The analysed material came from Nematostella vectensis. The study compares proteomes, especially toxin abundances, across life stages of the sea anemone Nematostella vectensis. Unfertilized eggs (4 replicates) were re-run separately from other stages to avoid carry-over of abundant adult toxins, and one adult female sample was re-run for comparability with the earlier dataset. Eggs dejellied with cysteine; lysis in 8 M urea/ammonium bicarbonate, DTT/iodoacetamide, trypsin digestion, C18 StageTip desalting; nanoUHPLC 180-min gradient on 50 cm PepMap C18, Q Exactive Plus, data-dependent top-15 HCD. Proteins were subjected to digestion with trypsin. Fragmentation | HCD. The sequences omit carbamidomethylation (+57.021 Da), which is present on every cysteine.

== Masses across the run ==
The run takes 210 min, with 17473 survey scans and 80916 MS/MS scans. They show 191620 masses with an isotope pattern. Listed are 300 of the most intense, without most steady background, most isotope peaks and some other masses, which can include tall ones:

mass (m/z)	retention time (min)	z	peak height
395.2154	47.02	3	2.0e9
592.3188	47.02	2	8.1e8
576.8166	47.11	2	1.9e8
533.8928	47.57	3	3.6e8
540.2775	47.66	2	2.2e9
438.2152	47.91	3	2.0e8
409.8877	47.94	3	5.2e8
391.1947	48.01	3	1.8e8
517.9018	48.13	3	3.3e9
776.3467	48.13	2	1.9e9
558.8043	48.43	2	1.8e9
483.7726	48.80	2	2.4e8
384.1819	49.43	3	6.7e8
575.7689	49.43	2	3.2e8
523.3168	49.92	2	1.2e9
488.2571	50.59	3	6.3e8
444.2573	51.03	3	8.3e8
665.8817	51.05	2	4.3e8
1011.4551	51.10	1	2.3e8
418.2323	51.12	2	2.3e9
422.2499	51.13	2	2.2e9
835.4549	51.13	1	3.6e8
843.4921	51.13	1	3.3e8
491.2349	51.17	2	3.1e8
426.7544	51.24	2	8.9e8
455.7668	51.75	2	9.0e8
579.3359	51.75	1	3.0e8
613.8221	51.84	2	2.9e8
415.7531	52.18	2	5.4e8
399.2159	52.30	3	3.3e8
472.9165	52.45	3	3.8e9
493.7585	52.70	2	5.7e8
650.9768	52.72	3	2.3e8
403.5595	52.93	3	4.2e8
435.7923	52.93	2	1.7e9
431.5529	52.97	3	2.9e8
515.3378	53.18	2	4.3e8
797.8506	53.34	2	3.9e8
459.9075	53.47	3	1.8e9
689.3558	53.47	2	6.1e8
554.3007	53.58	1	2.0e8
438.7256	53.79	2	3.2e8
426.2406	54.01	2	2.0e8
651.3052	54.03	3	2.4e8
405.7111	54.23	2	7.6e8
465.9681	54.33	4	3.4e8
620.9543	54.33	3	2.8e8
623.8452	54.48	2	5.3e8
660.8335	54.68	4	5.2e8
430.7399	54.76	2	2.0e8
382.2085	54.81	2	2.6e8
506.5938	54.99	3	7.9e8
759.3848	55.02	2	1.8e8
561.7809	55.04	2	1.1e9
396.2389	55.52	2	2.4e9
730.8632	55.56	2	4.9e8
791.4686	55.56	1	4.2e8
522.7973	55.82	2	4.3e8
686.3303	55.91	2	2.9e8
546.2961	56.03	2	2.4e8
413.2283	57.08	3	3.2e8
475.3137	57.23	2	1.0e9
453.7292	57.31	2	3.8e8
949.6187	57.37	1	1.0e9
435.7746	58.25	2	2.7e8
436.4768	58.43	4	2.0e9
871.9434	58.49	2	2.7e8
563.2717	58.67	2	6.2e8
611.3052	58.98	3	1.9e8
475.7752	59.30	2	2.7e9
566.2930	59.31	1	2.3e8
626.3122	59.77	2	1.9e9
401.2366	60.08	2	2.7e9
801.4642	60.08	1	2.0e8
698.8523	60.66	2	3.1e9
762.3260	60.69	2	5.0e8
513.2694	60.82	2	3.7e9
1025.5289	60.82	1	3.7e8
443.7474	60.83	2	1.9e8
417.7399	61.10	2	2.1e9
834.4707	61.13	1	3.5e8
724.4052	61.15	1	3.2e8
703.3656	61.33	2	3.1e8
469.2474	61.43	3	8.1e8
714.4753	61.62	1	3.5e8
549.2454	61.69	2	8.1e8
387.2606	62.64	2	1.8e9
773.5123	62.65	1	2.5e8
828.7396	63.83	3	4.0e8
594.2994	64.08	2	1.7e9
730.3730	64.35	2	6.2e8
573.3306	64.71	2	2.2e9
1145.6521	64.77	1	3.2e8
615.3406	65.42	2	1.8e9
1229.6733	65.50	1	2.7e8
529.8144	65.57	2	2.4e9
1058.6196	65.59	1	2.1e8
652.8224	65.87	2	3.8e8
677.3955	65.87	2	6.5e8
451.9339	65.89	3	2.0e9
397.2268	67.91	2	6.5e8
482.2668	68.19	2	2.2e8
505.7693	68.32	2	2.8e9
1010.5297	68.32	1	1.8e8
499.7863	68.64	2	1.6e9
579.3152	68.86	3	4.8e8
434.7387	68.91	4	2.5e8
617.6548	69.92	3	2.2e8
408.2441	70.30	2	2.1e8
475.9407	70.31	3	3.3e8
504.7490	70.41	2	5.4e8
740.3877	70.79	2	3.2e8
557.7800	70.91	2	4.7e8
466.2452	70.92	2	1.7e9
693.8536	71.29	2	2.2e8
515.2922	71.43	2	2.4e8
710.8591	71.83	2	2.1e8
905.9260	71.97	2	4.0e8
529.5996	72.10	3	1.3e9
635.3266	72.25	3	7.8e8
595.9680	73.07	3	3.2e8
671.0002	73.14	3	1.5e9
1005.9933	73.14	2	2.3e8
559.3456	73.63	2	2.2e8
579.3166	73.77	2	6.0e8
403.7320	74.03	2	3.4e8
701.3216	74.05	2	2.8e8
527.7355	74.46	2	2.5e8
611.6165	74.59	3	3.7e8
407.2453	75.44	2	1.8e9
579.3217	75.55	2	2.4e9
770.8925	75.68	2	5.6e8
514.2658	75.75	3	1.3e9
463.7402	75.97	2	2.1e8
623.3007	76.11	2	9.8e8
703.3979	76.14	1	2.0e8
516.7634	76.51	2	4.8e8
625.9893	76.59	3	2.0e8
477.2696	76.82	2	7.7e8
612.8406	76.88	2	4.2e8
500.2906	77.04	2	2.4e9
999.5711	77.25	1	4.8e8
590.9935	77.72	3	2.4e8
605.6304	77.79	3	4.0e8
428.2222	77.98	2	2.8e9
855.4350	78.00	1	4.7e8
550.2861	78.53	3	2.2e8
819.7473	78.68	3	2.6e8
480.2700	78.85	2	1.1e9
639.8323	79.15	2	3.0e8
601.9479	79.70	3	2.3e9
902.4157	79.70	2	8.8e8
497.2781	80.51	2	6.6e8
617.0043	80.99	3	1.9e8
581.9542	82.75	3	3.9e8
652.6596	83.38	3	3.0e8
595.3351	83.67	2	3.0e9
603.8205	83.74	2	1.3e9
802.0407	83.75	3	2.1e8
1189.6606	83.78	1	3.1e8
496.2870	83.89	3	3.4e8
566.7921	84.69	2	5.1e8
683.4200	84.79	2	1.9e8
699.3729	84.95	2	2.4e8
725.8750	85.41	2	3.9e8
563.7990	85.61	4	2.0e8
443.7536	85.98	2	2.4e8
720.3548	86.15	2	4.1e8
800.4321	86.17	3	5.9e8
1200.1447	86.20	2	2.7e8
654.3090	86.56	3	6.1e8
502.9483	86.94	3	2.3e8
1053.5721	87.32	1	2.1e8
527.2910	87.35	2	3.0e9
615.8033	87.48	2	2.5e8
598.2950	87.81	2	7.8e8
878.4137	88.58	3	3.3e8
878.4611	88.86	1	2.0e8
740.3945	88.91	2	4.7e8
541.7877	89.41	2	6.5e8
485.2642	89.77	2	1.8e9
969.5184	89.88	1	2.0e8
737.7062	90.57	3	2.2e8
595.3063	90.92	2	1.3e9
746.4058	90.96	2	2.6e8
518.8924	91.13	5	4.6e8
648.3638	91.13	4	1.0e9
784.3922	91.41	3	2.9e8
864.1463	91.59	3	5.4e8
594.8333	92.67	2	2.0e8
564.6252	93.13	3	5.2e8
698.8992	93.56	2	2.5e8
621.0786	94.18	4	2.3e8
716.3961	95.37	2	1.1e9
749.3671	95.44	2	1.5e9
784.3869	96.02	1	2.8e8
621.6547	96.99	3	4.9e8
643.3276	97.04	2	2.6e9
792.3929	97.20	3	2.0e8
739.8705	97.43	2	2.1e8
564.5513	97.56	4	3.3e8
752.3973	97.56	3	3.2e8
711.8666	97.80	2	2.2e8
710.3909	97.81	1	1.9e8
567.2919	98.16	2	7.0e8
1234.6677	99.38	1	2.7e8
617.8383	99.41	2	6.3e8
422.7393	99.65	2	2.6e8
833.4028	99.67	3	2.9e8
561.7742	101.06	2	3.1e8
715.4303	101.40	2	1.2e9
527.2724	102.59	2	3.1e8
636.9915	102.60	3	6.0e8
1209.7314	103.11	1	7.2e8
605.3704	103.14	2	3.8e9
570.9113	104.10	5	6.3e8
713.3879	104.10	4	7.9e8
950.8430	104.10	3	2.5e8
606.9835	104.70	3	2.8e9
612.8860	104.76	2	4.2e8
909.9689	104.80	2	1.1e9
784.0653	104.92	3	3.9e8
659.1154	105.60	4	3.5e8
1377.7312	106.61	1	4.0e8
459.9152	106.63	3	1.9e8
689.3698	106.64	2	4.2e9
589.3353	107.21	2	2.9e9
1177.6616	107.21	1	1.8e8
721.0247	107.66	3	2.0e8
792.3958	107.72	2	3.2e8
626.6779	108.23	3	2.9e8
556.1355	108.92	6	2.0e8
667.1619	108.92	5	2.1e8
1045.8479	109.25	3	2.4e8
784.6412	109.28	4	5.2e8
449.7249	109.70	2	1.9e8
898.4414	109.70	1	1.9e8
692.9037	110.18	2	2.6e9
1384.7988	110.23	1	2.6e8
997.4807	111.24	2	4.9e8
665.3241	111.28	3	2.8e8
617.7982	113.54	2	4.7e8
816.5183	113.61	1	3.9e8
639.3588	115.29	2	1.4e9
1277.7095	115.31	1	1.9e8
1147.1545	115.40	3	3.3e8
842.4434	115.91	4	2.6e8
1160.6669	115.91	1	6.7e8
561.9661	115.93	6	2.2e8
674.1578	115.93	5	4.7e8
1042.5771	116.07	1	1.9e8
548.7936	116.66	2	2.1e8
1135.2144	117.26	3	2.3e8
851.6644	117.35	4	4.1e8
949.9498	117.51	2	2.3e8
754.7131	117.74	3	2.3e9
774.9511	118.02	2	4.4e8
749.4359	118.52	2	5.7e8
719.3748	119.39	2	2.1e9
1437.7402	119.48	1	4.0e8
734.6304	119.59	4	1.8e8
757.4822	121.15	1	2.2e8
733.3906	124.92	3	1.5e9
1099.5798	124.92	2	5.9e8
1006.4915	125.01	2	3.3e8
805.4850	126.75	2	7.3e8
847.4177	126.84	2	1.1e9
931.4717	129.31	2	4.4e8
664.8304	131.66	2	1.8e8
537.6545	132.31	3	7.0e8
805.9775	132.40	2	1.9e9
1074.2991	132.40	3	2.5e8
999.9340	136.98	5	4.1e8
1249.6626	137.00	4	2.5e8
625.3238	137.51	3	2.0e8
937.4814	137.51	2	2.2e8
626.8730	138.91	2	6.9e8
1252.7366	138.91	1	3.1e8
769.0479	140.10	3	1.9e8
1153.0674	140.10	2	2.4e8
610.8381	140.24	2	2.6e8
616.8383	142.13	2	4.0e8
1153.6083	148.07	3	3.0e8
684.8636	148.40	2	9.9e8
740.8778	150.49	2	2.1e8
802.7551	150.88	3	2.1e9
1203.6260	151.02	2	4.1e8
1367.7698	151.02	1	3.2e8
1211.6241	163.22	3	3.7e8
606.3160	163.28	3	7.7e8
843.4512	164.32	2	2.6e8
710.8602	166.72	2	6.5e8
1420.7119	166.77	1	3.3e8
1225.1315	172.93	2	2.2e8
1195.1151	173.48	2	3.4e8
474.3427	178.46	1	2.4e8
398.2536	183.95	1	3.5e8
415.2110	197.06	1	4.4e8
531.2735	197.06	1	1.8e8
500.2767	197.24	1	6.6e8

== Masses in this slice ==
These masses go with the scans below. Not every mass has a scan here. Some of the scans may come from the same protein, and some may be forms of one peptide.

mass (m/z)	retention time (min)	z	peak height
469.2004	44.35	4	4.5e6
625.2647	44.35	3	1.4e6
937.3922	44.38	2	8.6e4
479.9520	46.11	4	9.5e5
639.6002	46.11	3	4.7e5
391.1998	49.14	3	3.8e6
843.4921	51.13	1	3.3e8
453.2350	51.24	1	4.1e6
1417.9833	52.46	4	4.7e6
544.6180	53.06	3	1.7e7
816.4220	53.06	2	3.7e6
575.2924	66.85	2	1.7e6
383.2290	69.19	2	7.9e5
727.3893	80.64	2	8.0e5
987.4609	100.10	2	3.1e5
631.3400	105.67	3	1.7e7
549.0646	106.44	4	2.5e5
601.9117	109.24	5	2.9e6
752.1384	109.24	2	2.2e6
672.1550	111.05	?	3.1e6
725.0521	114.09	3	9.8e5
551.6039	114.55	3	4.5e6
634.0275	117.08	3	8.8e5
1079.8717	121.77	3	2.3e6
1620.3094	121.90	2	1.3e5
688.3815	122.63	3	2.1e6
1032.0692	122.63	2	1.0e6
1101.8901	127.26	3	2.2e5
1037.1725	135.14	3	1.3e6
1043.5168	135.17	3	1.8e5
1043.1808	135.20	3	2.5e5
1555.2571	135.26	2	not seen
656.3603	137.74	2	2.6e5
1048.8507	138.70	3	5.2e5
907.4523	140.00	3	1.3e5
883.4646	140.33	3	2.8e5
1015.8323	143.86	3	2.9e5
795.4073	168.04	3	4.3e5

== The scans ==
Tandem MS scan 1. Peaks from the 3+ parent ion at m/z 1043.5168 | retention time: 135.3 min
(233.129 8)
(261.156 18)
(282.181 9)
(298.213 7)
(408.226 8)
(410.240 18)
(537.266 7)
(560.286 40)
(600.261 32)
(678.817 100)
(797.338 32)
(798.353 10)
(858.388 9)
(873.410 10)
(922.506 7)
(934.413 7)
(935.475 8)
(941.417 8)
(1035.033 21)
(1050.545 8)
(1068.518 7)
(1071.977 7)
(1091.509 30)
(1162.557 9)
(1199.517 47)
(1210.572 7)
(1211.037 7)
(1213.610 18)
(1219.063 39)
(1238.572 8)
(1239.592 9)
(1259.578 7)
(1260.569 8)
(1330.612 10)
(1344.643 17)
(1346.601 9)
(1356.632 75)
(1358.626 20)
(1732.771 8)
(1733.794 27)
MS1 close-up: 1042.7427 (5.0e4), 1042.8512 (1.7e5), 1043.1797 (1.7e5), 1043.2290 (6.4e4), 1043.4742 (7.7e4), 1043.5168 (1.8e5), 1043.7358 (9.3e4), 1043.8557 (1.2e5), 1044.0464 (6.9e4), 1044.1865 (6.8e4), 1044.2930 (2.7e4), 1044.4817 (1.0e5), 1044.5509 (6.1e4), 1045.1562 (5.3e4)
Best hit: LVGDPNLEFVEM(ox)PALQPPEVQMDPNMAK at M+3
How sure: 35%
Other candidates: LVGDPNLEFVEMP(ox)ALQPPEVQMDPNMAK at M+3 (prob. 25%)
From: GTP-binding nuclear protein (NEMVEDRAFT_v1g170199, A7SG05), if the peptide is right
Fragment assignments (best match): 560.286 -> y5, 934.413 -> y8, 1259.578 -> y11, 1356.632 -> y12, 678.817 -> y12(2+), 1213.610 -> b11, 282.181 -> internal PAL, 410.240 -> internal PALQ

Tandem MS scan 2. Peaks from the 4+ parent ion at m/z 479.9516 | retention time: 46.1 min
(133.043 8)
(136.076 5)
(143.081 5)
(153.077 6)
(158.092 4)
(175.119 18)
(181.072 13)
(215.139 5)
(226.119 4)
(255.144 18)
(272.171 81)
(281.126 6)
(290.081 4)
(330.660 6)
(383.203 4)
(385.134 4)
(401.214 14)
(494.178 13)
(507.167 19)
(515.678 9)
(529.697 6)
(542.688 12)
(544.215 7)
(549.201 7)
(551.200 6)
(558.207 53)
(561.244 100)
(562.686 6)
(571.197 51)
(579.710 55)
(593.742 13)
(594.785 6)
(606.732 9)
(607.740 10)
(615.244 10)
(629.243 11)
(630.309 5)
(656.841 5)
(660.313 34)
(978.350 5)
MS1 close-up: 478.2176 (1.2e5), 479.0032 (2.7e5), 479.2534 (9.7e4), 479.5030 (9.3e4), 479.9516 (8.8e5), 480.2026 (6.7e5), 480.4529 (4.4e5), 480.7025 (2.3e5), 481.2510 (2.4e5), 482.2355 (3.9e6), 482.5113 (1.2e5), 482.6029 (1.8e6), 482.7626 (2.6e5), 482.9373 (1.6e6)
Best hit: (carb)-HNCGHHEDAGVVCEPR
How sure: 85%
Other candidates: -
From: SRCR domain-containing protein (NEMVEDRAFT_v1g130928, A7STB9)
Fragment assignments: 175.119 -> y1, 272.171 -> y2, 401.214 -> y3, 561.244 -> y4, 281.126 -> y4(2+), 660.313 -> y5, 330.660 -> y5(2+), 181.072 -> b1, 515.678 -> b8(2+), 551.200 -> b9(2+), 579.710 -> b10(2+), 629.243 -> b11(2+), 158.092 -> y1-17, 255.144 -> y2-17, 383.203 -> y3-18, 544.215 -> y4-17, 385.134 -> b6-17(2+), 507.167 -> b8-17(2+), 542.688 -> b9-17(2+), 571.197 -> b10-17(2+), 153.077 -> a1, 290.081 -> internal CE, 133.043 -> imm C(cam)

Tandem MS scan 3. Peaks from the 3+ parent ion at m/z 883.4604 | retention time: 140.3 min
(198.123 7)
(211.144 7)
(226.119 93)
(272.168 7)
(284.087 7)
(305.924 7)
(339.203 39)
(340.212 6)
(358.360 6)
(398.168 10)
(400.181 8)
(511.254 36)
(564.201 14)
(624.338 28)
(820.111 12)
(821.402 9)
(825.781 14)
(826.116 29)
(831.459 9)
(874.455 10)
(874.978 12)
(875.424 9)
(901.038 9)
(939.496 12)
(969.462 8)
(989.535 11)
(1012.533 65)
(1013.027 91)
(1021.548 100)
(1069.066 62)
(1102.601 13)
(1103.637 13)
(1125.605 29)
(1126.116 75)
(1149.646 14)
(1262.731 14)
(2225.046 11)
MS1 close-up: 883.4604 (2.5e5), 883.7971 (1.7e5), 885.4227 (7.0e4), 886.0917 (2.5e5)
Best hit: GDPQLLFEDIQELKPTFFASVPR at M+1
How sure: 70%
Other candidates: GDPQLLFEDIQ(deam)ELKPTFFASVPR (prob. 15%)
From: Long-chain-fatty-acid--CoA ligase (NEMVEDRAFT_v1g162278, A7RSR3)
Fragment assignments (best match): 272.168 -> y2, 1021.548 -> y9, 1149.646 -> y10, 1262.731 -> y11, 1012.533 -> y17(2+), 1069.066 -> y18(2+), 1125.605 -> y19(2+), 825.781 -> y21(3+), 398.168 -> b4, 511.254 -> b5, 624.338 -> b6, 198.123 -> internal PQ-28, 226.119 -> internal PQ, 339.203 -> internal PQL, 826.116 -> y21(3+) 13C, 1013.027 -> y17(2+) 13C, 1126.116 -> y19(2+) 13C

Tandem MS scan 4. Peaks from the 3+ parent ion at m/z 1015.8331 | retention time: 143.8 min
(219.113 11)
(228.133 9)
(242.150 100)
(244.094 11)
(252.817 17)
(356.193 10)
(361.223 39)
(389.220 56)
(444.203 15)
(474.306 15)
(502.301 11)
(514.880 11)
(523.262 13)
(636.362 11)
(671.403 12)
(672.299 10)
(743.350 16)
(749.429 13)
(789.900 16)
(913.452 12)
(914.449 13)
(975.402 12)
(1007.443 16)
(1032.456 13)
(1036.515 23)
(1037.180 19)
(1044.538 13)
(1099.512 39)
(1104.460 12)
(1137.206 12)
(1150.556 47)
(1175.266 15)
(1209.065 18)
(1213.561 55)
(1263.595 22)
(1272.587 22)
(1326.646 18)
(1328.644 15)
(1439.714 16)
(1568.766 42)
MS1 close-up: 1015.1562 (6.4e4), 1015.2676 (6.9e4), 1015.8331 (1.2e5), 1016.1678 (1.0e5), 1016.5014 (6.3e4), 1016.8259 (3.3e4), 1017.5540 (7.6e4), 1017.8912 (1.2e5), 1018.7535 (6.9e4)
Best hit: GIAFIQDPDGYWIEILNGEGIADICHK at M+1
How sure: 90%
Other candidates: -
From: lactoylglutathione lyase (NEMVEDRAFT_v1g236995, A7S7N5)
Fragment assignments: 444.203 -> y3, 743.350 -> y6, 913.452 -> y8, 1099.512 -> y10, 1213.561 -> y11, 1326.646 -> y12, 1439.714 -> y13, 1568.766 -> y14, 1150.556 -> y20(2+), 1328.644 -> y23(2+), 242.150 -> b3, 389.220 -> b4, 502.301 -> b5, 1263.595 -> y22-17(2+), 361.223 -> a4, 474.306 -> a5, 219.113 -> internal AF, 228.133 -> internal LN, 244.094 -> internal QD, 914.449 -> y8 13C

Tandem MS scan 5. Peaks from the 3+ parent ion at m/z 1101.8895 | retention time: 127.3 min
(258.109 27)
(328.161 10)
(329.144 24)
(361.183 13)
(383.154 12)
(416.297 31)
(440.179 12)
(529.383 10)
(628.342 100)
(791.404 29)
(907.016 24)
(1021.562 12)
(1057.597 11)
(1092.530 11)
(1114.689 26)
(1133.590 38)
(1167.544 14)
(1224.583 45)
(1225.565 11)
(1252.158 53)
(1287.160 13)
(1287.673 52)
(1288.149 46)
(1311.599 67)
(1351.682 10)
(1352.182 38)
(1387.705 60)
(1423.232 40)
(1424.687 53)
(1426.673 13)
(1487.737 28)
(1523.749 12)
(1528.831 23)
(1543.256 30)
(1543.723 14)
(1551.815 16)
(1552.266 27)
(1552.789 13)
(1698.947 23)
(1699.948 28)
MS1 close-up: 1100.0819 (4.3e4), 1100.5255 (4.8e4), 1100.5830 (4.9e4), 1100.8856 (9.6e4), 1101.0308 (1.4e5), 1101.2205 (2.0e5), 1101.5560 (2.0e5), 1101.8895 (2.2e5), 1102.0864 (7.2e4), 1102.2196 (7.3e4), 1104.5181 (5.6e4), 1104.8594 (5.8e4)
Best hit: AQQEAAEAEEMATELGLGNNEGSLQSLILKR at M+3
How sure: 85%
Other candidates: -
From: J domain-containing protein (NEMVEDRAFT_v1g184512, A7S1H0)
Fragment assignments: 416.297 -> y3, 529.383 -> y4, 1114.689 -> y10, 1528.831 -> y14, 1698.947 -> y16, 1021.562 -> y19(2+), 1287.160 -> y24(2+), 1351.682 -> y25(2+), 328.161 -> b3, 440.179 -> b4-17, 1352.182 -> y25(2+) 13C, 1699.948 -> y16 13C

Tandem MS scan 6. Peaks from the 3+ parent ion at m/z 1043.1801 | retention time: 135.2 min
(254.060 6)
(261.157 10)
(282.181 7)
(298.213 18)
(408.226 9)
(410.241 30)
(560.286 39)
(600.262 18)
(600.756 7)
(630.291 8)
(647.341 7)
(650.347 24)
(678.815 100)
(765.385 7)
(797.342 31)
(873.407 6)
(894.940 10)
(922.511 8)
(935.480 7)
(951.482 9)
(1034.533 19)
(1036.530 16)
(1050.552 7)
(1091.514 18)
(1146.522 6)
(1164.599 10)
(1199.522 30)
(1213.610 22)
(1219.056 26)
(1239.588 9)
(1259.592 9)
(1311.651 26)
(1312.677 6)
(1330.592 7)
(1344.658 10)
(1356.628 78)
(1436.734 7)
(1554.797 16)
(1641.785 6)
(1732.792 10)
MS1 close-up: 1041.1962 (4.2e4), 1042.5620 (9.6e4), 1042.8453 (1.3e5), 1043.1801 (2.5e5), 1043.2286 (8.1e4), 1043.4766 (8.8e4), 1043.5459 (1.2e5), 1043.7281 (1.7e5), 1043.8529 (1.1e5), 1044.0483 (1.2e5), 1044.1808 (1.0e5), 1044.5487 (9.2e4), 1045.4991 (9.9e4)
Best hit: LVGDPNLEFVEM(ox)PALQPPEVQMDPNMAK at M+2
How sure: 45%
Other candidates: LVGDPNLEFVEMP(ox)ALQPPEVQMDPNMAK at M+2 (prob. 15%)
From: GTP-binding nuclear protein (NEMVEDRAFT_v1g170199, A7SG05), if the peptide is right
Fragment assignments (best match): 560.286 -> y5, 630.291 -> y11(2+), 1356.628 -> y12, 678.815 -> y12(2+), 1213.610 -> b11, 282.181 -> internal PAL, 410.241 -> internal PALQ

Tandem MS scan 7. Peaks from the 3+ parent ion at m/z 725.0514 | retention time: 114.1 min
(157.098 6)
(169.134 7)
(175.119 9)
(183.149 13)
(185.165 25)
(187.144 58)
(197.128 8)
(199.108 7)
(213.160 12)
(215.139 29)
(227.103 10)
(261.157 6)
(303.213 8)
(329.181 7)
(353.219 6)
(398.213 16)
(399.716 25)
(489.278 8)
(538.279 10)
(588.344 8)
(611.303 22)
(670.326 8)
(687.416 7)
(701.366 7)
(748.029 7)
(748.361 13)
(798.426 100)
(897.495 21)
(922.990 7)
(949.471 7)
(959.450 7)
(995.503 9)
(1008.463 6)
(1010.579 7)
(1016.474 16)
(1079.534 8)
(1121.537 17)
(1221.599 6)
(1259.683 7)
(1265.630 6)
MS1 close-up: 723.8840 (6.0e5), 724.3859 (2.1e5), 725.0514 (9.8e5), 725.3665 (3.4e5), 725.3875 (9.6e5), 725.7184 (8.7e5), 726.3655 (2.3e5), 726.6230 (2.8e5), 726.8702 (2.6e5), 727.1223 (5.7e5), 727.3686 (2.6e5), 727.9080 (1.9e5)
Best hit: TLNPVFNETFIVPGFVHNK
How sure: 90%
Other candidates: -
From: C2 domain-containing protein (NEMVEDRAFT_v1g136591, A7SXD2)
Fragment assignments: 261.157 -> y2, 398.213 -> y3, 701.366 -> y6, 798.426 -> y7, 399.716 -> y7(2+), 897.495 -> y8, 1010.579 -> y9, 922.990 -> y16(2+), 215.139 -> b2, 329.181 -> b3, 197.128 -> b2-18, 187.144 -> a2, 185.165 -> internal IV-28, 213.160 -> internal IV, 538.279 -> internal PGFVH

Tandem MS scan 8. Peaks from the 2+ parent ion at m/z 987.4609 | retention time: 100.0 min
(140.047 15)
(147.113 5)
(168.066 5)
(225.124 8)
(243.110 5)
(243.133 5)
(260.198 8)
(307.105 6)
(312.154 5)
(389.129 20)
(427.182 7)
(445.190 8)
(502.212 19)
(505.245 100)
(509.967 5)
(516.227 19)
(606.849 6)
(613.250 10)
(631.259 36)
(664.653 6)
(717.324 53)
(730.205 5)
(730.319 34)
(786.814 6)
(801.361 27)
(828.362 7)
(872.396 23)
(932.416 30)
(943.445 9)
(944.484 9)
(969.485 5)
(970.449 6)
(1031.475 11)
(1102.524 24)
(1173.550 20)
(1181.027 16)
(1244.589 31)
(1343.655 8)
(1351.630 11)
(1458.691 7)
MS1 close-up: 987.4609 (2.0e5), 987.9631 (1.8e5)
Best hit: (ac)-SLSDADVAAAVSQPDPCTK
How sure: 99%
Other candidates: -
From: lactoylglutathione lyase (NEMVEDRAFT_v1g236995, A7S7N5)
Fragment assignments: 147.113 -> y1, 505.245 -> y4, 717.324 -> y6, 932.416 -> y8, 1031.475 -> y9, 1102.524 -> y10, 1173.550 -> y11, 1244.589 -> y12, 1343.655 -> y13, 1458.691 -> y14, 243.133 -> b2, 445.190 -> b4, 516.227 -> b5, 631.259 -> b6, 730.319 -> b7, 801.361 -> b8, 872.396 -> b9, 943.445 -> b10, 828.362 -> y7-17, 225.124 -> b2-18, 312.154 -> b3-18, 427.182 -> b4-18, 613.250 -> b6-18, 389.129 -> internal SDAD

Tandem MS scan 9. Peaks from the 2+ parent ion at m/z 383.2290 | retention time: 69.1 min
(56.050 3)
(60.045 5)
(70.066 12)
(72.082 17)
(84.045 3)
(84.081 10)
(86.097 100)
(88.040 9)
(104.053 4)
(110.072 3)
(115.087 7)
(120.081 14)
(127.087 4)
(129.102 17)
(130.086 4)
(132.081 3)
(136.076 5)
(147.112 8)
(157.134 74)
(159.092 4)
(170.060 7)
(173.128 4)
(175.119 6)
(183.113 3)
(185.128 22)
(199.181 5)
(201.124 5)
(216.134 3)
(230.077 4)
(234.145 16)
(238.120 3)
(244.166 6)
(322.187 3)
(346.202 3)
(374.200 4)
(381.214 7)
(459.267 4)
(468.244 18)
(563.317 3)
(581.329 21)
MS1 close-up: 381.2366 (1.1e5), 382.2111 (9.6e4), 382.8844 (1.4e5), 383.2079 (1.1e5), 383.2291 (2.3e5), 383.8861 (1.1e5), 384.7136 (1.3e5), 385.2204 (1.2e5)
Best hit: ALLSFSK
How sure: 95%
Other candidates: -
From: CUB domain-containing protein (NEMVEDRAFT_v1g201700, A7RT04)
Fragment assignments: 147.112 -> y1, 234.145 -> y2, 381.214 -> y3, 468.244 -> y4, 581.329 -> y5, 185.128 -> b2, 129.102 -> y1-18, 130.086 -> y1-17, 216.134 -> y2-18, 563.317 -> y5-18, 157.134 -> a2, 173.128 -> internal LS-28, 183.113 -> internal LS-18, 201.124 -> internal LS, 60.045 -> imm S, 84.081 -> imm K-17, 86.097 -> imm L/I, 120.081 -> imm F

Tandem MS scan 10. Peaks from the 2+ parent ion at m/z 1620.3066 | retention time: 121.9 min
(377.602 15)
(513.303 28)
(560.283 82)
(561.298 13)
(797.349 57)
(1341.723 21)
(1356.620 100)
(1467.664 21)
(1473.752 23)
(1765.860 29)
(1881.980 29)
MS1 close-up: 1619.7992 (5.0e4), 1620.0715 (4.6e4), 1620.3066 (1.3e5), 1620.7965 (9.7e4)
Best hit: KLVGDPNLEFVEMPALQPPEVQMDPNMAK at M+2
How sure: 60%
Other candidates: -
From: GTP-binding nuclear protein (NEMVEDRAFT_v1g170199, A7SG05), if the peptide is right
Fragment assignments: 560.283 -> y5, 1356.620 -> y12, 1765.860 -> y16, 513.303 -> b5, 1341.723 -> b12, 1881.980 -> b17, 1467.664 -> y13-17

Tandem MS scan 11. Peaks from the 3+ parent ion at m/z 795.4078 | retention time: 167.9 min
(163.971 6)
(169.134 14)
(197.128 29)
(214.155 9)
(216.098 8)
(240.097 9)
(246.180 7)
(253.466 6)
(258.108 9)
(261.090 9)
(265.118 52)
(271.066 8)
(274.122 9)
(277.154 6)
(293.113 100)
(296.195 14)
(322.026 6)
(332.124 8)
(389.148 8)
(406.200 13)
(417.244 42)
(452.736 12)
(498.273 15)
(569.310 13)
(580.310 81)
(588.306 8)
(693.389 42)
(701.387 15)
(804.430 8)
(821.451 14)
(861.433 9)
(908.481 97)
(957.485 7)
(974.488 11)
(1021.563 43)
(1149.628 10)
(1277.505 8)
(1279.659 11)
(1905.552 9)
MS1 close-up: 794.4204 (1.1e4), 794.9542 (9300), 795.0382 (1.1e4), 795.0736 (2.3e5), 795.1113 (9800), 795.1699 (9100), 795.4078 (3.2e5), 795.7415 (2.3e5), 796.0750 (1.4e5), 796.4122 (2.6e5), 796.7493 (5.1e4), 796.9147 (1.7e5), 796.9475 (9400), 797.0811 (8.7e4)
Best hit: unidentified

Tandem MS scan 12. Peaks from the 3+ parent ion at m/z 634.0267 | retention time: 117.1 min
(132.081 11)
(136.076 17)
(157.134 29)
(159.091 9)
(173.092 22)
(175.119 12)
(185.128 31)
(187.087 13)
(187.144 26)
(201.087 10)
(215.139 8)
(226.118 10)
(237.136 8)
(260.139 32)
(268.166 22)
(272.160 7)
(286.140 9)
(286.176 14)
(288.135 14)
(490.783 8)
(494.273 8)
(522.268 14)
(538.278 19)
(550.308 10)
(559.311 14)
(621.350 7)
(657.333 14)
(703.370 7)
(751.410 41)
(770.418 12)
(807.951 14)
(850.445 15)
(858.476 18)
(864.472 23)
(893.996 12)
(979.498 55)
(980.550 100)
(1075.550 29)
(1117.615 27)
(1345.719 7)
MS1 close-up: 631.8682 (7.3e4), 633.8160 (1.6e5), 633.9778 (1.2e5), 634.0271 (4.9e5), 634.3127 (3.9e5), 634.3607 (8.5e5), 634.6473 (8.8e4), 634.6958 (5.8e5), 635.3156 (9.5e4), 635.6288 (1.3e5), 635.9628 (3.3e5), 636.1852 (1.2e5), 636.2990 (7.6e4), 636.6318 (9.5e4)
Best hit: IATLGVEVHPLIFFTSR
How sure: 99%
Other candidates: -
From: GTP-binding nuclear protein (NEMVEDRAFT_v1g170199, A7SG05)
Fragment assignments: 175.119 -> y1, 657.333 -> y5, 770.418 -> y6, 980.550 -> y8, 490.783 -> y8(2+), 1117.615 -> y9, 559.311 -> y9(2+), 1345.719 -> y11, 751.410 -> y13(2+), 807.951 -> y14(2+), 858.476 -> y15(2+), 893.996 -> y16(2+), 185.128 -> b2, 286.176 -> b3, 550.308 -> y9-18(2+), 268.166 -> b3-18, 157.134 -> a2, 173.092 -> internal AT, 187.144 -> internal TL-28, 215.139 -> internal TL, 237.136 -> internal VH, 272.160 -> internal TLG, 286.140 -> internal GVE

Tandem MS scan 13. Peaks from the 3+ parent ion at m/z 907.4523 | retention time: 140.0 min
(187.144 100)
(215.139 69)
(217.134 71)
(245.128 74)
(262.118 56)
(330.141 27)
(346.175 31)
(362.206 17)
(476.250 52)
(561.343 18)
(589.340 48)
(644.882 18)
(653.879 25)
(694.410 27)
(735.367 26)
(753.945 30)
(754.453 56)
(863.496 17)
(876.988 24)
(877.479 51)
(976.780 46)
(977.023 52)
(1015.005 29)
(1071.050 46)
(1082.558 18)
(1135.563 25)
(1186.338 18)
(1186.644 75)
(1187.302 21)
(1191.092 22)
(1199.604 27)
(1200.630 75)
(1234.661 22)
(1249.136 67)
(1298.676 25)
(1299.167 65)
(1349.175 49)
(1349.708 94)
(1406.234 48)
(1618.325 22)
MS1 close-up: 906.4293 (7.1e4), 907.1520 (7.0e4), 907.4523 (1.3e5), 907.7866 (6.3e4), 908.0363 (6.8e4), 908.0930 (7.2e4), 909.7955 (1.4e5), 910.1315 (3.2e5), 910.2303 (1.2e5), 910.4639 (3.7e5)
Best hit: no confident match

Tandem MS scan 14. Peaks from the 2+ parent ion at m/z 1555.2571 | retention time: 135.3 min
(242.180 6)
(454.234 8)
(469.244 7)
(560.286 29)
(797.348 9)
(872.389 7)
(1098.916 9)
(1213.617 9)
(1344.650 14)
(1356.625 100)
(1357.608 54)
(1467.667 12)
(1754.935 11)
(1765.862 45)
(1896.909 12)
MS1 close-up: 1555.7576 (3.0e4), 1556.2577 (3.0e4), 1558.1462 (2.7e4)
Best hit: LVGDPNLEFVEMPALQPPEVQMDPNMAK
How sure: 60%
Other candidates: -
From: GTP-binding nuclear protein (NEMVEDRAFT_v1g170199, A7SG05), if the peptide is right
Fragment assignments: 560.286 -> y5, 1356.625 -> y12, 1765.862 -> y16, 1896.909 -> y17, 1213.617 -> b11, 1344.650 -> b12, 1467.667 -> y13-17

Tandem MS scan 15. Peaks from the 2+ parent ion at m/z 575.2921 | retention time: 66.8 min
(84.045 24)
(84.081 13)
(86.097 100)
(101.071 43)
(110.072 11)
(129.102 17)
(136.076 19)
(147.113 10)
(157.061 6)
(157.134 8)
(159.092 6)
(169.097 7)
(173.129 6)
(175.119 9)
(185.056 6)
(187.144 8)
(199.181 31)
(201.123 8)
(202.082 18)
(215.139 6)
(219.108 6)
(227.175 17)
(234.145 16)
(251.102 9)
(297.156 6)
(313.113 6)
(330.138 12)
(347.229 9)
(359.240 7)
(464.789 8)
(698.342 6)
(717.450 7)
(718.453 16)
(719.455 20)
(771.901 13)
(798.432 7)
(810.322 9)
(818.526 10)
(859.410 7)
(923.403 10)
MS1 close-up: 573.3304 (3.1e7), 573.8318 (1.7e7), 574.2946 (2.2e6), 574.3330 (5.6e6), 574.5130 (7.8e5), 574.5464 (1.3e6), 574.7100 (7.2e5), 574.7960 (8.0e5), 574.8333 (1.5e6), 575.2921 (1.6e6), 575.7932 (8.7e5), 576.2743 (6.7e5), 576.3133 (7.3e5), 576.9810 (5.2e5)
Best hit: ILLDNVM(ox)CR
How sure: 90%
Other candidates: -
From: SRCR domain-containing protein (NEMVEDRAFT_v1g130928, A7STB9)
Fragment assignments: 175.119 -> y1, 810.322 -> y6, 923.403 -> y7, 227.175 -> b2, 859.410 -> y7-64, 199.181 -> a2, 86.097 -> imm L/I

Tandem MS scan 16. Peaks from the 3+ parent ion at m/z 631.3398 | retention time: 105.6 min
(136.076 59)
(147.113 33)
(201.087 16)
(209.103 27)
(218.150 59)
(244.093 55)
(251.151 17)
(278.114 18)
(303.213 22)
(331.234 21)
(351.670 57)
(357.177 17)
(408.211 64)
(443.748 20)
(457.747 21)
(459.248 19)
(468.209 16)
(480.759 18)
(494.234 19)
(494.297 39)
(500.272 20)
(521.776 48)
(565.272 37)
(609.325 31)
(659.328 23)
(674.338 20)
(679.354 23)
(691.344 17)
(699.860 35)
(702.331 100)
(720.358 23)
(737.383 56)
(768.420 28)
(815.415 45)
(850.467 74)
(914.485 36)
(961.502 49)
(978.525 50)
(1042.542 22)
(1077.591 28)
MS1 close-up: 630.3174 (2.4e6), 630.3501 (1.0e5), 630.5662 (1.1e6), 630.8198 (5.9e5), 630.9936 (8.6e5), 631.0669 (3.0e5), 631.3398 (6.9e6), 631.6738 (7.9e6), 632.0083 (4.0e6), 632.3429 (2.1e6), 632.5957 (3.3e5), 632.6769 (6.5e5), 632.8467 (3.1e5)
Best hit: no peptide assigned

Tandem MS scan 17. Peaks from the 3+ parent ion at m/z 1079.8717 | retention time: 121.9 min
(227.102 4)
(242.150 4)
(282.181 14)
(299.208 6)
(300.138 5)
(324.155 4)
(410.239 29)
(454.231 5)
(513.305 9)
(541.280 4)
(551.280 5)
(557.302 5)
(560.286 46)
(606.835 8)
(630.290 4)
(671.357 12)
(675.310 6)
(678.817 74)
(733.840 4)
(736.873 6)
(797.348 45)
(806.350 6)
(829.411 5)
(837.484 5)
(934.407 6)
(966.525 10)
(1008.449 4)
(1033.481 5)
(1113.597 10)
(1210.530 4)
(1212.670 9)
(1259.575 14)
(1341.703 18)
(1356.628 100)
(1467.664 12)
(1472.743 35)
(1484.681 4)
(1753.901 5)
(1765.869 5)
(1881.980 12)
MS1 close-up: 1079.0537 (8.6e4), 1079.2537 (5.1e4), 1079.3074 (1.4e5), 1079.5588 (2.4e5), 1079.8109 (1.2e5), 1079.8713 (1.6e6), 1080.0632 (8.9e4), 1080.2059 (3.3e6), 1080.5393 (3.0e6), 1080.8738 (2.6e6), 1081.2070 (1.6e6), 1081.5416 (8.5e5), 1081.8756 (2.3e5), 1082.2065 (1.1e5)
Best hit: KLVGDPNLEFVEMPALQPPEVQMDPNMAK
How sure: 99%
Other candidates: -
From: GTP-binding nuclear protein (NEMVEDRAFT_v1g170199, A7SG05)
Fragment assignments: 560.286 -> y5, 675.310 -> y6, 806.350 -> y7, 934.407 -> y8, 1033.481 -> y9, 1259.575 -> y11, 630.290 -> y11(2+), 1356.628 -> y12, 678.817 -> y12(2+), 1484.681 -> y13, 1765.869 -> y16, 513.305 -> b5, 837.484 -> b8, 966.525 -> b9, 1113.597 -> b10, 557.302 -> b10(2+), 1212.670 -> b11, 606.835 -> b11(2+), 1341.703 -> b12, 671.357 -> b12(2+), 1472.743 -> b13, 736.873 -> b13(2+), 1753.901 -> b16, 1881.980 -> b17, 1467.664 -> y13-17, 733.840 -> y13-18(2+), 410.239 -> b8-18(2+), 227.102 -> internal PE, 242.150 -> internal LQ, 282.181 -> internal PAL, 300.138 -> internal MPA, 324.155 -> internal PPE, 454.231 -> internal PNLE, 551.280 -> internal PPEVQ

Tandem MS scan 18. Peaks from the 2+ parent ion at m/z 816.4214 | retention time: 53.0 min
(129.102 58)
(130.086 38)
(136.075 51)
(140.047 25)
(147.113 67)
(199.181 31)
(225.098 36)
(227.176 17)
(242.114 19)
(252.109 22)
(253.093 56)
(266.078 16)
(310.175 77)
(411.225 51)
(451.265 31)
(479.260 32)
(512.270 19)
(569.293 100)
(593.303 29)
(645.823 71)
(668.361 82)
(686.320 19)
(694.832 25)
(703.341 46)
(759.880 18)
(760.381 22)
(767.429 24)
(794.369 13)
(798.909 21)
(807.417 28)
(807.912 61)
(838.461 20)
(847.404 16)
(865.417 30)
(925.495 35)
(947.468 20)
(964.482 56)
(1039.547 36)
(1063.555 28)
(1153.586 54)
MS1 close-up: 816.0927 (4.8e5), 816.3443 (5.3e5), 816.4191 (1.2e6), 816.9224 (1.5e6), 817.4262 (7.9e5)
Best hit: LLDHNNSAVVGTTYK
How sure: 99%
Other candidates: -
From: Caprin-1 dimerization domain-containing protein (NEMVEDRAFT_v1g245801, A7SK30)
Fragment assignments: 147.113 -> y1, 310.175 -> y2, 411.225 -> y3, 512.270 -> y4, 569.293 -> y5, 668.361 -> y6, 767.429 -> y7, 838.461 -> y8, 925.495 -> y9, 1039.547 -> y10, 1153.586 -> y11, 645.823 -> y12(2+), 703.341 -> y13(2+), 759.880 -> y14(2+), 227.176 -> b2, 479.260 -> b4, 593.303 -> b5, 794.369 -> b7, 865.417 -> b8, 964.482 -> b9, 1063.555 -> b10, 129.102 -> y1-18, 130.086 -> y1-17, 694.832 -> y13-17(2+), 847.404 -> b8-18, 947.468 -> b9-17, 199.181 -> a2, 451.265 -> a4, 807.417 -> parent-18(2+), 807.912 -> parent-17(2+), 225.098 -> internal DH-28, 252.109 -> internal HN, 253.093 -> internal DH, 136.075 -> imm Y, 760.381 -> y14(2+) 13C

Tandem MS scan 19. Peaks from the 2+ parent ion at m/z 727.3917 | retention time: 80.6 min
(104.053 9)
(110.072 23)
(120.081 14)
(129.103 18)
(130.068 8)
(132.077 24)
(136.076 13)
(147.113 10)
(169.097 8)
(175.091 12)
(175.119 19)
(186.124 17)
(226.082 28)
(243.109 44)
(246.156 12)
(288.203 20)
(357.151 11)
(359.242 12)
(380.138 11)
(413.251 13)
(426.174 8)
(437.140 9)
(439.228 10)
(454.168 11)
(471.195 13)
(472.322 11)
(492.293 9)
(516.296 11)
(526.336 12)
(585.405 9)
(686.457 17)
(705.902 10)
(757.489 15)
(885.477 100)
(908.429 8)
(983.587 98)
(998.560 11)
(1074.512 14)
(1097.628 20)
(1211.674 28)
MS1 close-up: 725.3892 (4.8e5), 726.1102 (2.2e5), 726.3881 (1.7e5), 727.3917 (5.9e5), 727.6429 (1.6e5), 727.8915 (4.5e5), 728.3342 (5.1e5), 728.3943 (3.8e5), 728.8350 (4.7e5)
Best hit: NQNNPEATLLLAR
How sure: 99%
Other candidates: -
From: Copper transport protein (NEMVEDRAFT_v1g215436, A7SPJ2)
Fragment assignments: 175.119 -> y1, 246.156 -> y2, 359.242 -> y3, 472.322 -> y4, 585.405 -> y5, 686.457 -> y6, 757.489 -> y7, 983.587 -> y9, 492.293 -> y9(2+), 1097.628 -> y10, 1211.674 -> y11, 243.109 -> b2, 357.151 -> b3, 471.195 -> b4, 226.082 -> b2-17, 454.168 -> b4-17

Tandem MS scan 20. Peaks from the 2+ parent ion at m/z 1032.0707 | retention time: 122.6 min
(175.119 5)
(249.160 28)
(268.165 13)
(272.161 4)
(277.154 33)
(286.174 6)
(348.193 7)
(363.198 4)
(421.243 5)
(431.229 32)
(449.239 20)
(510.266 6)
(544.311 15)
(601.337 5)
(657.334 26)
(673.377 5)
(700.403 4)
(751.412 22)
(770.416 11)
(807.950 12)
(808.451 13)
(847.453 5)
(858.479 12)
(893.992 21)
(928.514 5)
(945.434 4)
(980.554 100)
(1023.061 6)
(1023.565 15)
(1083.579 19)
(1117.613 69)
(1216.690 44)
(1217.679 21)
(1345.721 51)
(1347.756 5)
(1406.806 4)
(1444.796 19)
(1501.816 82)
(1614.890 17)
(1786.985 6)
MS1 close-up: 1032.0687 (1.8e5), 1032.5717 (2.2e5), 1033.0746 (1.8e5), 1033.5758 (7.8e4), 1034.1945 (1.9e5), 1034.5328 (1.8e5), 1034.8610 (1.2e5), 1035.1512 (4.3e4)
Against scan 12, this peptide measures about 163.07 Da heavier. The peaks in common include that scan's y6, y8, y9, y11, y13(2+), y14(2+), y15(2+) and y16(2+). Moved by the same mass: scan 12's b2 to 348.193 (b3 here), b3 to 449.239 (b4 here).
Best hit: YIATLGVEVHPLIFFTSR
How sure: 99%
Other candidates: -
From: GTP-binding nuclear protein (NEMVEDRAFT_v1g170199, A7SG05)
Fragment assignments: 175.119 -> y1, 363.198 -> y3, 510.266 -> y4, 657.334 -> y5, 770.416 -> y6, 980.554 -> y8, 1117.613 -> y9, 1216.690 -> y10, 1345.721 -> y11, 1444.796 -> y12, 1501.816 -> y13, 751.412 -> y13(2+), 1614.890 -> y14, 807.950 -> y14(2+), 858.479 -> y15(2+), 1786.985 -> y16, 893.992 -> y16(2+), 277.154 -> b2, 348.193 -> b3, 449.239 -> b4, 847.453 -> b8, 1083.579 -> b10, 1406.806 -> b13, 431.229 -> b4-18, 544.311 -> b5-18, 601.337 -> b6-18, 700.403 -> b7-18, 928.514 -> b9-18, 249.160 -> a2, 421.243 -> a4, 1023.061 -> parent-18(2+), 1023.565 -> parent-17(2+), 268.165 -> internal IAT-18, 272.161 -> internal TLG, 286.174 -> internal IAT, 808.451 -> y14(2+) 13C

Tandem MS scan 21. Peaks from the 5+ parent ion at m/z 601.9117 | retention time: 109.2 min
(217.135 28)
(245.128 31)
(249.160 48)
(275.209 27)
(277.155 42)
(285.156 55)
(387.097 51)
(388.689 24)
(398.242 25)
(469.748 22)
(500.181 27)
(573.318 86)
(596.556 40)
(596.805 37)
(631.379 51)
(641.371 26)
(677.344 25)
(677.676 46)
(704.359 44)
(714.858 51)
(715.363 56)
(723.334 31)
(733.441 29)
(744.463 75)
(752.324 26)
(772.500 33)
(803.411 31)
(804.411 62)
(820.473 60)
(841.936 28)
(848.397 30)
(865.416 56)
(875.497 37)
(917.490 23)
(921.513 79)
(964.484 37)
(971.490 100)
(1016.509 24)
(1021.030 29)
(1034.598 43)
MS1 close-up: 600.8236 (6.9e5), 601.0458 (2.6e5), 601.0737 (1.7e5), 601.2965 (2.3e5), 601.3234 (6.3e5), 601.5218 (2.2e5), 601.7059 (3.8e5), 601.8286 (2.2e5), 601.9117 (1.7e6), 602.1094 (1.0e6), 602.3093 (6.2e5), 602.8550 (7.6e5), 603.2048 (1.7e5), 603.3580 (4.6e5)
Best hit: LLDHNNSAVVGTTYKDLCQMIENIKK at M+1
How sure: 90%
Other candidates: -
From: Caprin-1 dimerization domain-containing protein (NEMVEDRAFT_v1g245801, A7SK30)
Fragment assignments: 275.209 -> y2, 631.379 -> y5, 744.463 -> y6, 875.497 -> y7, 841.936 -> y13(2+), 971.490 -> y16(2+), 1021.030 -> y17(2+), 865.416 -> b8, 964.484 -> b9, 388.689 -> b7-18(2+), 848.397 -> b8-17

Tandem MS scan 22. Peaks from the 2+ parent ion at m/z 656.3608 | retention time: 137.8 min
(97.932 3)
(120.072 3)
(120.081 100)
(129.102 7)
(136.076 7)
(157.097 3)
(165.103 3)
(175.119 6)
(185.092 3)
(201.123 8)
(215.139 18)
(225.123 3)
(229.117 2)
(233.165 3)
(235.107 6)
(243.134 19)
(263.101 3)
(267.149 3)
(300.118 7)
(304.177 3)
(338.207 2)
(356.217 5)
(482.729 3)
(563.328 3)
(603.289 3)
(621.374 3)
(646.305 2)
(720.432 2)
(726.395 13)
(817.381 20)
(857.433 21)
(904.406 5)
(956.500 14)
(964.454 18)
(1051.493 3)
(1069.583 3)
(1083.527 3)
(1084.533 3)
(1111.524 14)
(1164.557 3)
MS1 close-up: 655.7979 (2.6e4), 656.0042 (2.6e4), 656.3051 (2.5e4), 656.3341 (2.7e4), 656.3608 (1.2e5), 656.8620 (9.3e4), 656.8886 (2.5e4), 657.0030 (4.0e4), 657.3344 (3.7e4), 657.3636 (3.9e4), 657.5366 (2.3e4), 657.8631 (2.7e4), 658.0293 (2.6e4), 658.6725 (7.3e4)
Best hit: ELLVMYFLQR
How sure: 99%
Other candidates: -
From: Uncharacterized protein (NEMVEDRAFT_v1g36808, A7S1M6)
Fragment assignments: 175.119 -> y1, 563.328 -> y4, 726.395 -> y5, 857.433 -> y6, 956.500 -> y7, 1069.583 -> y8, 243.134 -> b2, 356.217 -> b3, 225.123 -> b2-18, 338.207 -> b3-18, 215.139 -> a2, 120.081 -> imm F, 136.076 -> imm Y

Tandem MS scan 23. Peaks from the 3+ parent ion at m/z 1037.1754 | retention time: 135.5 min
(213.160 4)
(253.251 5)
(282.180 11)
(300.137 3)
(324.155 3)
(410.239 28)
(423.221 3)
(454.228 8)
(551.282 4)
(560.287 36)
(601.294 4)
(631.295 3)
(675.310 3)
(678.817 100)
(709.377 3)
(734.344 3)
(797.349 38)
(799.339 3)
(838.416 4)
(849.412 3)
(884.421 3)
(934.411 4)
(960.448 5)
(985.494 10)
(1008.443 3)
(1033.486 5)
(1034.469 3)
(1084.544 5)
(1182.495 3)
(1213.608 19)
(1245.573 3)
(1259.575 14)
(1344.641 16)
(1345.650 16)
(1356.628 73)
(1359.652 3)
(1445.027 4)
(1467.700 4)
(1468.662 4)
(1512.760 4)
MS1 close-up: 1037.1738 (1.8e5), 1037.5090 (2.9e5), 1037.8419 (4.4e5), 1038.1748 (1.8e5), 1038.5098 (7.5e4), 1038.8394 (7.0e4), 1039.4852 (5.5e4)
Relative to scan 17, this peptide measures about 128.09 Da lighter. Recurring here: that scan's y5, y6, y8, y9, y11, y12 and y12(2+). Shifted by that mass: scan 17's b10 to 985.494 (b9 here), b12 to 1213.608 (b11 here), b13 to 1344.641 (b12 here).
Best hit: LVGDPNLEFVEMPALQPPEVQMDPNMAK
How sure: 90%
Other candidates: -
From: GTP-binding nuclear protein (NEMVEDRAFT_v1g170199, A7SG05)
Fragment assignments: 560.287 -> y5, 675.310 -> y6, 934.411 -> y8, 1033.486 -> y9, 1259.575 -> y11, 1356.628 -> y12, 678.817 -> y12(2+), 213.160 -> b2, 709.377 -> b7, 838.416 -> b8, 985.494 -> b9, 1213.608 -> b11, 1344.641 -> b12, 1512.760 -> b14, 734.344 -> y13-17(2+), 282.180 -> internal PAL, 300.137 -> internal MPA, 324.155 -> internal PPE, 410.239 -> internal PALQ, 423.221 -> internal PPEV, 454.228 -> internal PNLE, 551.282 -> internal PPEVQ, 601.294 -> internal PNLEF, 1345.650 -> b12 13C

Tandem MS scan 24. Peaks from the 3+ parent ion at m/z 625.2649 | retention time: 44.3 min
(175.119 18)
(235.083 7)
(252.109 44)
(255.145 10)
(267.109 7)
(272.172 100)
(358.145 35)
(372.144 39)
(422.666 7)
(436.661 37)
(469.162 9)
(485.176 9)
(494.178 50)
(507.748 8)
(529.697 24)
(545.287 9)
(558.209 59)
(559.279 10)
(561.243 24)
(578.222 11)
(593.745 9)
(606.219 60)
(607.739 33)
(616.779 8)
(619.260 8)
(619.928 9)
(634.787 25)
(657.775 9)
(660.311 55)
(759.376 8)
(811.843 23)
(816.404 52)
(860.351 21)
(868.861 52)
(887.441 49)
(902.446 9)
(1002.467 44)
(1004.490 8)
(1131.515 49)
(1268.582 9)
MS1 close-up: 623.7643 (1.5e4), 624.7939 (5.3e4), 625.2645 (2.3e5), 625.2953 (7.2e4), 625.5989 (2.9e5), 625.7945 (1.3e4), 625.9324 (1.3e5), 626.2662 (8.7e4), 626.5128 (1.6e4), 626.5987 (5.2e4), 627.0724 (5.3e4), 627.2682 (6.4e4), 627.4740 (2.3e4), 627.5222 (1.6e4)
Compared with scan 2, the neutral mass is about 43.00 Da lighter. Recurring here: that scan's y1, y2, y4 and y5. Moved by the same mass, divided by the ion's charge: that scan's b8(2+) to 494.178, b9(2+) to 529.697, b10(2+) to 558.209, b11(2+) to 607.739.
Best hit: HNCGHHEDAGVVCEPR
How sure: 99%
Other candidates: -
From: SRCR domain-containing protein (NEMVEDRAFT_v1g130928, A7STB9)
Fragment assignments: 175.119 -> y1, 272.172 -> y2, 561.243 -> y4, 660.311 -> y5, 759.376 -> y6, 816.404 -> y7, 887.441 -> y8, 1002.467 -> y9, 1131.515 -> y10, 1268.582 -> y11, 634.787 -> y11(2+), 811.843 -> y14(2+), 868.861 -> y15(2+), 252.109 -> b2, 469.162 -> b4, 235.083 -> b4(2+), 606.219 -> b5, 372.144 -> b6(2+), 436.661 -> b7(2+), 494.178 -> b8(2+), 529.697 -> b9(2+), 558.209 -> b10(2+), 607.739 -> b11(2+), 255.145 -> y2-17, 860.351 -> y15-17(2+), 485.176 -> b8-18(2+), 578.222 -> a5, 619.260 -> parent-18(3+), 267.109 -> internal HE

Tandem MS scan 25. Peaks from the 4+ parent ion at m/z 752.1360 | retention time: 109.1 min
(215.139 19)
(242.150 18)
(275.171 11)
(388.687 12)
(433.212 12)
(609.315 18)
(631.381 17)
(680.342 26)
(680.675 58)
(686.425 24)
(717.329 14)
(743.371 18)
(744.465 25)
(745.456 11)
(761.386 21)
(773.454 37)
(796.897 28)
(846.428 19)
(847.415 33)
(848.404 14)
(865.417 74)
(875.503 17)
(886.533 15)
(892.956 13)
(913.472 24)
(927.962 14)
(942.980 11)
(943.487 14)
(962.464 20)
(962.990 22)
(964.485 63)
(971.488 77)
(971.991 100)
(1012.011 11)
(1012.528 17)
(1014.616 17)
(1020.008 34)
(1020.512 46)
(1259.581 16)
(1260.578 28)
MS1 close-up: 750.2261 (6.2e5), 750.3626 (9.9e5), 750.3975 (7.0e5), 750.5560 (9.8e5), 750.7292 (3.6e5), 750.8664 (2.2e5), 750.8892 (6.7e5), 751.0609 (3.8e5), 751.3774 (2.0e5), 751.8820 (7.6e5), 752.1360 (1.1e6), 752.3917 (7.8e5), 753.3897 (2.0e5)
Best hit: LLDHNNSAVVGTTYKDLCQMIENIKK at M+1
How sure: 85%
Other candidates: -
From: Caprin-1 dimerization domain-containing protein (NEMVEDRAFT_v1g245801, A7SK30)
Fragment assignments: 631.381 -> y5, 744.465 -> y6, 875.503 -> y7, 942.980 -> y15(2+), 971.488 -> y16(2+), 865.417 -> b8, 433.212 -> b8(2+), 964.485 -> b9, 743.371 -> b14(2+), 962.990 -> y16-17(2+), 388.687 -> b7-18(2+), 847.415 -> b8-18, 943.487 -> y15(2+) 13C, 971.991 -> y16(2+) 13C

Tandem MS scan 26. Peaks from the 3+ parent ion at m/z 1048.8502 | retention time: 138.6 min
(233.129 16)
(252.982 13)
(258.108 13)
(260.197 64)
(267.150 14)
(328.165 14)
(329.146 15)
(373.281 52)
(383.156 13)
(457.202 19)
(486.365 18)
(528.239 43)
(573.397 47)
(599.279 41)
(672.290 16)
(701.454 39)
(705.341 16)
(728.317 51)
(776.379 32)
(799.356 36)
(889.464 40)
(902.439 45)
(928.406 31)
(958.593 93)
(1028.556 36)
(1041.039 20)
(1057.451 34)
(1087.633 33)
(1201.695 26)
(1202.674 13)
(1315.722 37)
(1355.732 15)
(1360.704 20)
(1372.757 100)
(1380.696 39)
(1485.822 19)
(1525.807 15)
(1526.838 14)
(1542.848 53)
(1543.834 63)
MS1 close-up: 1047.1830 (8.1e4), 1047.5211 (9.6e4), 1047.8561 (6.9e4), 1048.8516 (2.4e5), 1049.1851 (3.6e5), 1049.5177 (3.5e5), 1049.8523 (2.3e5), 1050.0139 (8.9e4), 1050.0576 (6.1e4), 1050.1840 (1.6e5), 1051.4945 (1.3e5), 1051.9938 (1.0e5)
Best hit: AQQEAAEAEEMATELGLGNNEGSLQSLILK
How sure: 99%
Other candidates: -
From: J domain-containing protein (NEMVEDRAFT_v1g184512, A7S1H0)
Fragment assignments: 260.197 -> y2, 373.281 -> y3, 486.365 -> y4, 573.397 -> y5, 701.454 -> y6, 958.593 -> y9, 1087.633 -> y10, 1201.695 -> y11, 1315.722 -> y12, 1372.757 -> y13, 1485.822 -> y14, 1542.848 -> y15, 328.165 -> b3, 457.202 -> b4, 528.239 -> b5, 599.279 -> b6, 728.317 -> b7, 799.356 -> b8, 928.406 -> b9, 1057.451 -> b10, 1355.732 -> y13-17, 1525.807 -> y15-17, 258.108 -> internal QE, 329.146 -> internal QEA

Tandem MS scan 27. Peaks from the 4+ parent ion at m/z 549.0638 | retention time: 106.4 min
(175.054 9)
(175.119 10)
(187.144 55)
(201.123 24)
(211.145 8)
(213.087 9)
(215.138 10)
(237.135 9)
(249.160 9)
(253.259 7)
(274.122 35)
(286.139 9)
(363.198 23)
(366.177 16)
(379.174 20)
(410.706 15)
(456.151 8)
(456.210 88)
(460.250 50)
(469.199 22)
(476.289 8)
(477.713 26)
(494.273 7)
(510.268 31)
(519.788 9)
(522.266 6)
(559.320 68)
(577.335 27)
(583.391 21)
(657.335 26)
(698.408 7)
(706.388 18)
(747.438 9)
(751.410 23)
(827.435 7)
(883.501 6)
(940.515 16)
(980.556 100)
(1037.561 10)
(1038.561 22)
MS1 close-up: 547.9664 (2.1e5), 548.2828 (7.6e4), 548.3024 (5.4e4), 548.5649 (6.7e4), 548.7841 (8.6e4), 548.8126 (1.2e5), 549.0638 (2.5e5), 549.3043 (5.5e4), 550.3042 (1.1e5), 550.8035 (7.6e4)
Best hit: KYIATLGVEVHPLIFFTSR at M+2
How sure: 99%
Other candidates: -
From: GTP-binding nuclear protein (NEMVEDRAFT_v1g170199, A7SG05)
Fragment assignments: 175.119 -> y1, 363.198 -> y3, 510.268 -> y4, 657.335 -> y5, 883.501 -> y7, 980.556 -> y8, 751.410 -> y13(2+), 476.289 -> b4, 577.335 -> b5, 747.438 -> b7, 286.139 -> internal GVE, 366.177 -> internal EVH

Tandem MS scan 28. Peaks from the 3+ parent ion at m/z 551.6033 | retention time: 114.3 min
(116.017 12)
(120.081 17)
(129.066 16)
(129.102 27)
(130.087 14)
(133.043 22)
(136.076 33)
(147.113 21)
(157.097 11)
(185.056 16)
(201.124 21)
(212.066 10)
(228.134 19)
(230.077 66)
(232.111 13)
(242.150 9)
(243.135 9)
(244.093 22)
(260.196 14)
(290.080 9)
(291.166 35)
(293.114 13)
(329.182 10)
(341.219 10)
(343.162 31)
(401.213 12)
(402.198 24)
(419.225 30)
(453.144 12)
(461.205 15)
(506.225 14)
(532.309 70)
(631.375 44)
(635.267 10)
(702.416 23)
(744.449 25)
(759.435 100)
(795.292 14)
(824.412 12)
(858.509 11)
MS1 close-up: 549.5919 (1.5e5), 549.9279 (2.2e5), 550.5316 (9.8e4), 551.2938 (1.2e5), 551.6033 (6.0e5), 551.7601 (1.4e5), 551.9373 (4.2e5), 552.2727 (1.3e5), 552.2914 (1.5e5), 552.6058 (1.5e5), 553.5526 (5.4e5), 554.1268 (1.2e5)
Best hit: unknown

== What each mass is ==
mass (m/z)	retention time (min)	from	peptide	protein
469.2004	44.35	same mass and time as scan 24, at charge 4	HNCGHHEDAGVVCEPR	SRCR domain-containing protein (A7STB9)
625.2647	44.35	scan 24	HNCGHHEDAGVVCEPR	SRCR domain-containing protein (A7STB9)
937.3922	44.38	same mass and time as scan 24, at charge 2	HNCGHHEDAGVVCEPR	SRCR domain-containing protein (A7STB9)
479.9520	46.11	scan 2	(carb)-HNCGHHEDAGVVCEPR	SRCR domain-containing protein (A7STB9)
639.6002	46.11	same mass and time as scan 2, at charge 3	(carb)-HNCGHHEDAGVVCEPR	SRCR domain-containing protein (A7STB9)
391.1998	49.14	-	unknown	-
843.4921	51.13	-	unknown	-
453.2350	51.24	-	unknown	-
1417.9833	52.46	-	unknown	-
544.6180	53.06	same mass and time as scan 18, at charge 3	LLDHNNSAVVGTTYK	Caprin-1 dimerization domain-containing protein (A7SK30)
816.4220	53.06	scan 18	LLDHNNSAVVGTTYK	Caprin-1 dimerization domain-containing protein (A7SK30)
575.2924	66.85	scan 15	ILLDNVM(ox)CR	SRCR domain-containing protein (A7STB9)
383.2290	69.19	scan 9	ALLSFSK	CUB domain-containing protein (A7RT04)
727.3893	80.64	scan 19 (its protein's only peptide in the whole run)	NQNNPEATLLLAR	Copper transport protein (A7SPJ2) (rests on one peptide)
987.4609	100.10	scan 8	(ac)-SLSDADVAAAVSQPDPCTK	lactoylglutathione lyase (A7S7N5)
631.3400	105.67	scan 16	unknown	-
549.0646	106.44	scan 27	KYIATLGVEVHPLIFFTSR at M+2	GTP-binding nuclear protein (A7SG05)
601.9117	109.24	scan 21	LLDHNNSAVVGTTYKDLCQMIENIKK at M+1	Caprin-1 dimerization domain-containing protein (A7SK30)
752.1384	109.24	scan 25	LLDHNNSAVVGTTYKDLCQMIENIKK at M+1	Caprin-1 dimerization domain-containing protein (A7SK30)
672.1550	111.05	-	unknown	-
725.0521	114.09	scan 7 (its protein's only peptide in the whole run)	TLNPVFNETFIVPGFVHNK	C2 domain-containing protein (A7SXD2) (rests on one peptide)
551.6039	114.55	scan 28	unknown	-
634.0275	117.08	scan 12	IATLGVEVHPLIFFTSR	GTP-binding nuclear protein (A7SG05)
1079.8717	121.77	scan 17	KLVGDPNLEFVEMPALQPPEVQMDPNMAK	GTP-binding nuclear protein (A7SG05)
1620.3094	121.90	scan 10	KLVGDPNLEFVEMPALQPPEVQMDPNMAK at M+2 (uncertain)	GTP-binding nuclear protein (A7SG05), if the peptide is right
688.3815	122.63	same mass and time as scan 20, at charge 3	YIATLGVEVHPLIFFTSR	GTP-binding nuclear protein (A7SG05)
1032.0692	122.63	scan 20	YIATLGVEVHPLIFFTSR	GTP-binding nuclear protein (A7SG05)
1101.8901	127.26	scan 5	AQQEAAEAEEMATELGLGNNEGSLQSLILKR at M+3	J domain-containing protein (A7S1H0)
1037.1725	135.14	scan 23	LVGDPNLEFVEMPALQPPEVQMDPNMAK	GTP-binding nuclear protein (A7SG05)
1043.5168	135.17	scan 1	LVGDPNLEFVEM(ox)PALQPPEVQMDPNMAK at M+3 (only a guess)	GTP-binding nuclear protein (A7SG05), if the peptide is right
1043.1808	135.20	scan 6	LVGDPNLEFVEM(ox)PALQPPEVQMDPNMAK at M+2 (only a guess)	GTP-binding nuclear protein (A7SG05), if the peptide is right
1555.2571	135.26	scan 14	LVGDPNLEFVEMPALQPPEVQMDPNMAK (uncertain)	GTP-binding nuclear protein (A7SG05), if the peptide is right
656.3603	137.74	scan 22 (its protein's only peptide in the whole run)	ELLVMYFLQR	Uncharacterized protein (A7S1M6) (rests on one peptide)
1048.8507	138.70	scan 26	AQQEAAEAEEMATELGLGNNEGSLQSLILK	J domain-containing protein (A7S1H0)
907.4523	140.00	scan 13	unknown	-
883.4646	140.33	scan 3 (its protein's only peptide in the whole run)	GDPQLLFEDIQELKPTFFASVPR at M+1 (uncertain)	Long-chain-fatty-acid--CoA ligase (A7RSR3) (rests on one peptide)
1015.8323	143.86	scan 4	GIAFIQDPDGYWIEILNGEGIADICHK at M+1	lactoylglutathione lyase (A7S7N5)
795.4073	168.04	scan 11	unknown	-

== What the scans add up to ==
- Scans 2, 15 and 24: 2 peptides of SRCR domain-containing protein (NEMVEDRAFT_v1g130928, A7STB9). These scans cover residues 95-110 and 287-295 of its 326 residues.
- Scans 4 and 8: 2 peptides of lactoylglutathione lyase (NEMVEDRAFT_v1g236995, A7S7N5). These scans cover residues 2-20 and 152-178 of its 178 residues.
- Scans 5 and 26: 2 peptides of J domain-containing protein (NEMVEDRAFT_v1g184512, A7S1H0). These scans cover residues 191-221 of its 257 residues.
- Scans 12, 17, 20, 23 and 27: 5 peptides of GTP-binding nuclear protein (NEMVEDRAFT_v1g170199, A7SG05). These scans cover residues 38-56 and 167-195 of its 217 residues. Scans 1, 6, 10 and 14 may belong here too.
- Scans 18, 21 and 25: 2 peptides of Caprin-1 dimerization domain-containing protein (NEMVEDRAFT_v1g245801, A7SK30). These scans cover residues 199-224 of its 452 residues.